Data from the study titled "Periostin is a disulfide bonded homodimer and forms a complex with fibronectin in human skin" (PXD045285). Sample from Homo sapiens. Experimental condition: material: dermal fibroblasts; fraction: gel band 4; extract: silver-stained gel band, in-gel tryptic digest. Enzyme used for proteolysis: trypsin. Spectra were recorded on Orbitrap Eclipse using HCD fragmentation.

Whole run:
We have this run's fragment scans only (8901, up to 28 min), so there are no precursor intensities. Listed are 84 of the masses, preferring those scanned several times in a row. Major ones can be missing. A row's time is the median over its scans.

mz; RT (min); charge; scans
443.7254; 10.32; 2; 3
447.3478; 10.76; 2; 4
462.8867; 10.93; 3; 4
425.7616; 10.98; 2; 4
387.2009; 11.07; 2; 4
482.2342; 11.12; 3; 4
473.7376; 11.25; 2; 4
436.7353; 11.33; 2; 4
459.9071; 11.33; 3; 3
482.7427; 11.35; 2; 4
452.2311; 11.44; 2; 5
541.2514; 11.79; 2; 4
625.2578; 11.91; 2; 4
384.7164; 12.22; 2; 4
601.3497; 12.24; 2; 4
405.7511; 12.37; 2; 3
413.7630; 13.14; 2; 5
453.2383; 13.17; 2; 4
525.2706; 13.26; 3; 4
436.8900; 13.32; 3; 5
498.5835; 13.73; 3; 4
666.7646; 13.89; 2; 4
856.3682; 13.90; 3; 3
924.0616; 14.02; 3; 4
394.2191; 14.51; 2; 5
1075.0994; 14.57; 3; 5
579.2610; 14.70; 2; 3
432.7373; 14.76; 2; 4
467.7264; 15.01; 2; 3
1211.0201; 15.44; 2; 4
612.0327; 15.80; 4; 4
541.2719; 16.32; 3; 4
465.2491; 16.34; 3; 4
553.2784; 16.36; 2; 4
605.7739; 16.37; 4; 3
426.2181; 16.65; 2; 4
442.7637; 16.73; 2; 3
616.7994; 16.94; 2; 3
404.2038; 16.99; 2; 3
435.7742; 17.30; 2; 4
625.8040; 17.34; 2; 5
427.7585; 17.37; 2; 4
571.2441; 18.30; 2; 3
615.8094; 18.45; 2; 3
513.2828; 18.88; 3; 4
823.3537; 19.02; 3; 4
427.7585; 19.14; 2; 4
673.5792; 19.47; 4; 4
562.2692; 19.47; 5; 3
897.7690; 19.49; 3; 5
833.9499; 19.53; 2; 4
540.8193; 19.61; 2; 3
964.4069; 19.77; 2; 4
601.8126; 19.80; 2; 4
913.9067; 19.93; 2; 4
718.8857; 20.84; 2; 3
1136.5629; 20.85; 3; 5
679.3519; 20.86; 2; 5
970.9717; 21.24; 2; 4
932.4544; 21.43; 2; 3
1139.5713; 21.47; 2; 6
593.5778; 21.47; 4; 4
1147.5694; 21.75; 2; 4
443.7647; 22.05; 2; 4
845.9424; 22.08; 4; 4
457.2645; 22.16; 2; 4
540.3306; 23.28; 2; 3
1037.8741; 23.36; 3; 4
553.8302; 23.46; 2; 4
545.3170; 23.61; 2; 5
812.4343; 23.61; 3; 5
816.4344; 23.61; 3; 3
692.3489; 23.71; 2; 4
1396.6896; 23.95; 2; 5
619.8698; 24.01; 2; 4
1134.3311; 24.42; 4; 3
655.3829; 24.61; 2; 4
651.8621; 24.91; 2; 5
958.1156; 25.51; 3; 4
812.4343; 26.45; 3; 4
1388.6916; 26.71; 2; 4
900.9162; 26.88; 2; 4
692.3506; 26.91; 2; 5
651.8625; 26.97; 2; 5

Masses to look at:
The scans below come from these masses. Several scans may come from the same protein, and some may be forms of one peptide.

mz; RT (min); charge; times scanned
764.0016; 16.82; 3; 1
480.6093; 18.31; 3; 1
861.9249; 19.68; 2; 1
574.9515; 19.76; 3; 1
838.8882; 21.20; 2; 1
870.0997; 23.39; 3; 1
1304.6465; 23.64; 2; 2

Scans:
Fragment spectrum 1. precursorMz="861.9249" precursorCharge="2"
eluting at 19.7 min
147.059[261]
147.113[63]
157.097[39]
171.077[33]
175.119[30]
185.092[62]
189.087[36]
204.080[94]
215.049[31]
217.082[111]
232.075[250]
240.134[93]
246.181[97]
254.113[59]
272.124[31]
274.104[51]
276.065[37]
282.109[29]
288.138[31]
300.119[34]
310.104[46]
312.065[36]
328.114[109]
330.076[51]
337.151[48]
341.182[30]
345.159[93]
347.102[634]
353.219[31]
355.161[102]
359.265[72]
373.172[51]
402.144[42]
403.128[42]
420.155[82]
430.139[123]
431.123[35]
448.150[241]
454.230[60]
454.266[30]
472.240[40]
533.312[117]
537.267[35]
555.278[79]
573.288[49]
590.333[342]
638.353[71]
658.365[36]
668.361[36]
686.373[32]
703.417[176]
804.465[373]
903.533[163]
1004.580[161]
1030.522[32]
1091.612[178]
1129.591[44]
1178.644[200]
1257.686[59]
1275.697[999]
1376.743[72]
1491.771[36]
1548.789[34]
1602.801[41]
Fragment ions: y1 +K = 147.113; y2 +V = 246.181; y3 +L = 359.265; y4 +C[+71.0371] = 533.312; y5 +G = 590.333; y6 +L = 703.417; y7 +T = 804.465; y8 +V = 903.533; y9 +T = 1004.580; y10 +S = 1091.612; y11 +S = 1178.644; y12 +P = 1275.697; y12^2 = 638.353; y13 +T = 1376.743; y14 +D = 1491.771; y15 +G = 1548.789; b2 +C[+71.0371]G = 232.075; b3 +D = 347.102; b4 +T = 448.150; y12-H2O = 1257.686; b4-H2O = 430.139; a1 = 147.059; a2 = 204.080; a4 = 420.155; int(PS-CO) = 157.097; int(ST-H2O) = 171.077; int(PS) = 185.092; int(ST) = 189.087; int(DT) = 217.082; int(PSS-H2O) = 254.113; int(PSS) = 272.124; int(GDT) = 274.104; int(C[+71.0371]L) = 288.138; int(LGC[+71.0371]) = 345.159; int(TPSS) = 373.172; int(PSSTV) = 472.240; int(PSSTVT) = 573.288
Plausible peptides:
#1 C[+71.0371]GDTPSSTVTLGC[+71.0371]LVK, fairly confident

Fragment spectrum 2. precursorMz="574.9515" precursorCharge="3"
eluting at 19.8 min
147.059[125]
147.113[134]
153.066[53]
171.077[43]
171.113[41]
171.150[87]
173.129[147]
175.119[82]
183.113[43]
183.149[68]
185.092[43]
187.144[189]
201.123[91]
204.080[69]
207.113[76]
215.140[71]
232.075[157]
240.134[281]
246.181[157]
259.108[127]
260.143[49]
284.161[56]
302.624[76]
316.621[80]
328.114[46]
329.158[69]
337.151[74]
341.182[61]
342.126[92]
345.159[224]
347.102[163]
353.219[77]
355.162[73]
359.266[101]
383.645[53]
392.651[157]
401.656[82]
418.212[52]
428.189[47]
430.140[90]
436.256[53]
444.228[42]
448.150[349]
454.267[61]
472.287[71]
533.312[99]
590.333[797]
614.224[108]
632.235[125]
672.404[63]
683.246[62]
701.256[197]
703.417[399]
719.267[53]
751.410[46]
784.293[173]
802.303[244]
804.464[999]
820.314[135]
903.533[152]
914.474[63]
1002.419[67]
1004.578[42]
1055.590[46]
Same neutral mass as scan 1, in a different charge state and at about the same time. Recurring here: scan 1's y2, y3, y4, y5, y6, y7, y8 and y9.
Fragment ions: y1 +K = 147.113; y2 +V = 246.181; y3 +L = 359.266; y4 +C[+71.0371] = 533.312; y5 +G = 590.333; y6 +L = 703.417; y7 +T = 804.464; y8 +V = 903.533; y9 +T = 1004.578; b2 +C[+71.0371]G = 232.075; b3 +D = 347.102; b4 +T = 448.150; b6 +PS = 632.235; b7 +S = 719.267; b8 +T = 820.314; b4-H2O = 430.140; b6-H2O = 614.224; b7-H2O = 701.256; b8-H2O = 802.303; b10-H2O = 1002.419; a1 = 147.059; a2 = 204.080; int(LG) = 171.113; int(TV-CO) = 173.129; int(TV-H2O) = 183.113; int(PS) = 185.092; int(TL-CO) = 187.144; int(TV) = 201.123; int(TL) = 215.140; int(LGC[+71.0371]) = 345.159; int(GC[+71.0371]LV) = 444.228
Plausible peptides:
#1 C[+71.0371]GDTPSSTVTLGC[+71.0371]LVK, fairly confident

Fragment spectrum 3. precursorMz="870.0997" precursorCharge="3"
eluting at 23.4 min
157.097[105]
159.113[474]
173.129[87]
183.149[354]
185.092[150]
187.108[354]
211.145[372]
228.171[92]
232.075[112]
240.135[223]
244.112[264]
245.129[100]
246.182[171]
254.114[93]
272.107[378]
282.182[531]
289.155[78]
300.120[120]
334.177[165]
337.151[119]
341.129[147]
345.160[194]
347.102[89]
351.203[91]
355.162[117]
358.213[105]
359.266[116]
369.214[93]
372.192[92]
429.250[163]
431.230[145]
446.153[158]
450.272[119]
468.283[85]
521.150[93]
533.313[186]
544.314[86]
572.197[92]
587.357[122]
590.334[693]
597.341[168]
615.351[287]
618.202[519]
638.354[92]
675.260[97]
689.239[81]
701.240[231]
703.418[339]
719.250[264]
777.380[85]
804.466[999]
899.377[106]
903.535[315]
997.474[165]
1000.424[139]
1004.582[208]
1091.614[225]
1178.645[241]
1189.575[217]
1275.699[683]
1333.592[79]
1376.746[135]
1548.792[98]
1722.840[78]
Against scan 1, the neutral mass is about 885.44 Da heavier. Recurring here: scan 1's y8, y9, y10, y11, y12, y12^2, y13 and y15. Shifted by that mass: scan 1's b4 to 1333.592 (b12 here).
Fragment ions: y2 +VK = 246.182; y3 +L = 359.266; y4 +C[+71.0371] = 533.313; y5 +G = 590.334; y6 +L = 703.418; y7 +T = 804.466; y8 +V = 903.535; y9 +T = 1004.582; y10 +S = 1091.614; y11 +S = 1178.645; y12 +P = 1275.699; y12^2 = 638.354; y13 +T = 1376.746; y15 +GD = 1548.792; y16 +C[+71.0371] = 1722.840; y18^2 +PC[+71.0371] = 997.474; b2 +SV = 187.108; b3 +F = 334.177; b4 +P = 431.230; b5 +L = 544.314; b6 +A = 615.351; b12 = 1333.592; y2-H2O = 228.171; b6-H2O = 597.341; a2 = 159.113; a6 = 587.357; int(PS-CO) = 157.097; int(PL-CO) = 183.149; int(PS) = 185.092; int(PL) = 211.145; int(C[+71.0371]G) = 232.075; int(PC[+71.0371]-CO) = 244.112; int(FP) = 245.129; int(PC[+71.0371]) = 272.107; int(PLA) = 282.182; int(LGC[+71.0371]) = 345.160; int(C[+71.0371]GD) = 347.102; int(FPL) = 358.213; int(FPLA) = 429.250; int(PC[+71.0371]C[+71.0371]) = 446.153; int(C[+71.0371]C[+71.0371]GD) = 521.150; int(PC[+71.0371]C[+71.0371]GD) = 618.202; int(PC[+71.0371]C[+71.0371]GDT) = 719.250
Plausible peptides:
#1 SVFPLAPC[+71.0371]C[+71.0371]GDTPSSTVTLGC[+71.0371]LVK, fairly confident

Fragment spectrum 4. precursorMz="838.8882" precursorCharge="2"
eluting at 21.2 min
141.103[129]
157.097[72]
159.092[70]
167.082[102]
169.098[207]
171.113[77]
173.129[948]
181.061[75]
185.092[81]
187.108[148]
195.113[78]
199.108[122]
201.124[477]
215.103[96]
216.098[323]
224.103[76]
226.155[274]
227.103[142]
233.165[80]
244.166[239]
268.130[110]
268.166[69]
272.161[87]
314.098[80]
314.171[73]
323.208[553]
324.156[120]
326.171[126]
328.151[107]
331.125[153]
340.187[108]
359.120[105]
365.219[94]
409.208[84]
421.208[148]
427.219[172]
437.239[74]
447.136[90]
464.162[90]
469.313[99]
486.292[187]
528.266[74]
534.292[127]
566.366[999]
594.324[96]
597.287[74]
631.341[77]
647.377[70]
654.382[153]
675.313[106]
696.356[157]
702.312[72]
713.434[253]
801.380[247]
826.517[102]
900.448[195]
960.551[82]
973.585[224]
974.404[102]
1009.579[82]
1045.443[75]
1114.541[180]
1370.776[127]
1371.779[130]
Fragment ions: y4 = 464.162; b2 +TP = 199.108; b3 +E = 328.151; b4 +V = 427.219; b5 +T = 528.266; b6 +C[+71.0371] = 702.312; b7 +V = 801.380; b8 +V = 900.448; b10 +VD = 1114.541; y3-H2O = 359.120; y4-NH3 = 447.136; b4-H2O = 409.208; a2 = 171.113
Plausible peptides:
#1 TPEVTC[+71.0371]VVVDVSQDD, fairly confident

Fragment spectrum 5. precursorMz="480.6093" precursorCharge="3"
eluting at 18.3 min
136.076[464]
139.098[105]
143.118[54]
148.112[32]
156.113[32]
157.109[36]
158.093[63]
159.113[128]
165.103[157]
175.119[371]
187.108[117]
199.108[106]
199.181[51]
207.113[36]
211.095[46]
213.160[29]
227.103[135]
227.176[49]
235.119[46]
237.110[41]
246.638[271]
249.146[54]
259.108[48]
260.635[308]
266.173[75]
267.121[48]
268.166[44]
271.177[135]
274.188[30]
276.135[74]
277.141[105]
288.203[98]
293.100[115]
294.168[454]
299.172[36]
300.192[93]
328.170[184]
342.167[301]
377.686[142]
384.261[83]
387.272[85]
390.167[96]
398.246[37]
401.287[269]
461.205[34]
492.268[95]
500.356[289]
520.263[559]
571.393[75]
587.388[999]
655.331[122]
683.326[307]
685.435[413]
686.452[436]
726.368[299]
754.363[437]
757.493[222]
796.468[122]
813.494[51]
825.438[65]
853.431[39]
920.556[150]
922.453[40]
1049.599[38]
Fragment ions: y1 +R = 175.119; y2 +L = 288.203; y3 +L = 401.287; y4 +V = 500.356; y5 +S = 587.388; y6 +V = 686.452; y7 +A = 757.493; y8 +Y = 920.556; y9 +E = 1049.599; b2 +RH = 294.168; b4 +PE = 520.263; b4^2 = 260.635; b5 +Y = 683.326; b5^2 = 342.167; b6 +A = 754.363; b6^2 = 377.686; b7 +V = 853.431; y1-H2O = 157.109; y1-NH3 = 158.093; y2-NH3 = 271.177; y3-NH3 = 384.261; b2-NH3 = 277.141; b3-H2O^2 = 187.108; b8-H2O = 922.453; a2 = 266.173; a4 = 492.268; a5 = 655.331; a6 = 726.368; a7 = 825.438; int(PE-CO) = 199.108; int(LL-CO) = 199.181; int(VL) = 213.160; int(PE) = 227.103; int(LL) = 227.176; int(HP) = 235.119; int(SVL) = 300.192; int(PEY) = 390.167; int(PEYA) = 461.205; imm Y = 136.076
Plausible peptides:
#1 RHPEYAVSVLLR, confident
Source protein: Albumin (ALB, P02769, Bos taurus), a common contaminant

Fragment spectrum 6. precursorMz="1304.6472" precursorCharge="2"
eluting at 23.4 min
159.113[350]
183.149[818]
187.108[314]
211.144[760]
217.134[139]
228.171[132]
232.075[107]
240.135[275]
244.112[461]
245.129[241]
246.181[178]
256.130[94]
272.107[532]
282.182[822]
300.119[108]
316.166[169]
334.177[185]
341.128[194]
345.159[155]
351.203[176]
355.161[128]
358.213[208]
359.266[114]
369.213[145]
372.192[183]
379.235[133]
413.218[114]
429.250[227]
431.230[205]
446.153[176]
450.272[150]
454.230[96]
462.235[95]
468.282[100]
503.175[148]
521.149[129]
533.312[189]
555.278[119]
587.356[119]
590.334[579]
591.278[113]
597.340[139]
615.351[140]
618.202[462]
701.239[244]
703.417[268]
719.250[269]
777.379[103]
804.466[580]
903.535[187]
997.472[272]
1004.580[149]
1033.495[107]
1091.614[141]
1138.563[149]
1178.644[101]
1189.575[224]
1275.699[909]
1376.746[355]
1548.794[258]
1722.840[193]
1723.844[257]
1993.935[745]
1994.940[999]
The same neutral mass as scan 3, in a different charge state and at about the same time. The peaks in common include scan 3's y9, y10, y11, y12, y13, y15, y16 and y18^2.
Fragment ions: y2 +VK = 246.181; y3 +L = 359.266; y4 +C[+71.0371] = 533.312; y5 +G = 590.334; y6 +L = 703.417; y7 +T = 804.466; y8 +V = 903.535; y9 +T = 1004.580; y10 +S = 1091.614; y11 +S = 1178.644; y12 +P = 1275.699; y13 +T = 1376.746; y15 +GD = 1548.794; y16 +C[+71.0371] = 1722.840; y18 +PC[+71.0371] = 1993.935; y18^2 = 997.472; b2 +SV = 187.108; b3 +F = 334.177; b4 +P = 431.230; b6 +LA = 615.351; y2-H2O = 228.171; b3-H2O = 316.166; b4-H2O = 413.218; b6-H2O = 597.340; a2 = 159.113; a6 = 587.356; int(PL-CO) = 183.149; int(PL) = 211.144; int(FP-CO) = 217.134; int(C[+71.0371]G) = 232.075; int(PC[+71.0371]-CO) = 244.112; int(FP) = 245.129; int(PC[+71.0371]) = 272.107; int(PLA) = 282.182; int(LGC[+71.0371]) = 345.159; int(FPL) = 358.213; int(PLAP) = 379.235; int(FPLA) = 429.250; int(PC[+71.0371]C[+71.0371]) = 446.153; int(PC[+71.0371]C[+71.0371]G) = 503.175; int(C[+71.0371]C[+71.0371]GD) = 521.149; int(PC[+71.0371]C[+71.0371]GD) = 618.202; int(PC[+71.0371]C[+71.0371]GDT) = 719.250; y16 iso1 = 1723.844; y18 iso1 = 1994.940
Plausible peptides:
#1 SVFPLAPC[+71.0371]C[+71.0371]GDTPSSTVTLGC[+71.0371]LVK, fairly confident

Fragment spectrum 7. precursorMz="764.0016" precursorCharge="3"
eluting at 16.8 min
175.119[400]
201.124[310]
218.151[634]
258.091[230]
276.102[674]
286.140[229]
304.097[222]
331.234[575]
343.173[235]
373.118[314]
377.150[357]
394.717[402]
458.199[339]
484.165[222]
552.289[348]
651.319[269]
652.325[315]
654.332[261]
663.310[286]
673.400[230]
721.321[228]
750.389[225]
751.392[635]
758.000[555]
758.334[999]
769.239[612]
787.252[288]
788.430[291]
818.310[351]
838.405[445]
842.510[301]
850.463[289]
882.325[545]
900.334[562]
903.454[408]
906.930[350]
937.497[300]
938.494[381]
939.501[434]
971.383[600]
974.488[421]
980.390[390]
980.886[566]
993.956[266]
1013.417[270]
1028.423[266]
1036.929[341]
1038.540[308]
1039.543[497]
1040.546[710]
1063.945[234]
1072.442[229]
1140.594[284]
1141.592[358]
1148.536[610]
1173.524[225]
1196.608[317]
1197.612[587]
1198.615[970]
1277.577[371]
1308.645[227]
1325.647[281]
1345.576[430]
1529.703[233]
Fragment ions: y2 +AK = 218.151; y3 +L = 331.234; y6 +RAD = 673.400; y7 +D = 788.430; y7^2 = 394.717; y8 +D = 903.454; y9 +A = 974.488; y10 +C[+71.0371] = 1148.536; y11 +E = 1277.577; y15^2 = 838.405; y16^2 +H = 906.930; y17^2 +C[+71.0371] = 993.956; b2 +EC[+71.0371] = 304.097; b6 = 787.252; b7 +L = 900.334; b8 +L = 1013.417; b16^2 = 980.390; b17^2 +L = 1036.929; b18^2 +A = 1072.442; y2-NH3 = 201.124; b6-H2O = 769.239; b7-H2O = 882.325; b16-H2O^2 = 971.383; b17-NH3^2 = 1028.423; b18-NH3^2 = 1063.945; a2 = 276.102; prec-H2O^3 = 758.000; prec-NH3^3 = 758.334; int(GDL) = 286.140; int(DRA) = 343.173; int(ADDR) = 458.199; int(C[+71.0371]HGD) = 484.165; b16^2 iso1 = 980.886
Plausible peptides:
#1 EC[+71.0371]C[+71.0371]HGDLLEC[+71.0371]ADDRADLAK, fairly confident
Source protein: Albumin (ALB, P02769, Bos taurus), a common contaminant

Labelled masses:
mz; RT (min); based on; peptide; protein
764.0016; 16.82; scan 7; EC[+71.0371]C[+71.0371]HGDLLEC[+71.0371]ADDRADLAK; ALB of Bos taurus, a contaminant
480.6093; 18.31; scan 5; RHPEYAVSVLLR; ALB of Bos taurus, a contaminant
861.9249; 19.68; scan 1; C[+71.0371]GDTPSSTVTLGC[+71.0371]LVK; -
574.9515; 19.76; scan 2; C[+71.0371]GDTPSSTVTLGC[+71.0371]LVK; -
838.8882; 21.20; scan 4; TPEVTC[+71.0371]VVVDVSQDD; -
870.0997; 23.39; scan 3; SVFPLAPC[+71.0371]C[+71.0371]GDTPSSTVTLGC[+71.0371]LVK; -
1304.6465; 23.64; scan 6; SVFPLAPC[+71.0371]C[+71.0371]GDTPSSTVTLGC[+71.0371]LVK; -

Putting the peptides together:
- Scans 5 and 7: 2 peptides of Albumin (ALB, P02769, Bos taurus), a common contaminant. These scans cover residues 267-285 and 360-371 of its 607 residues.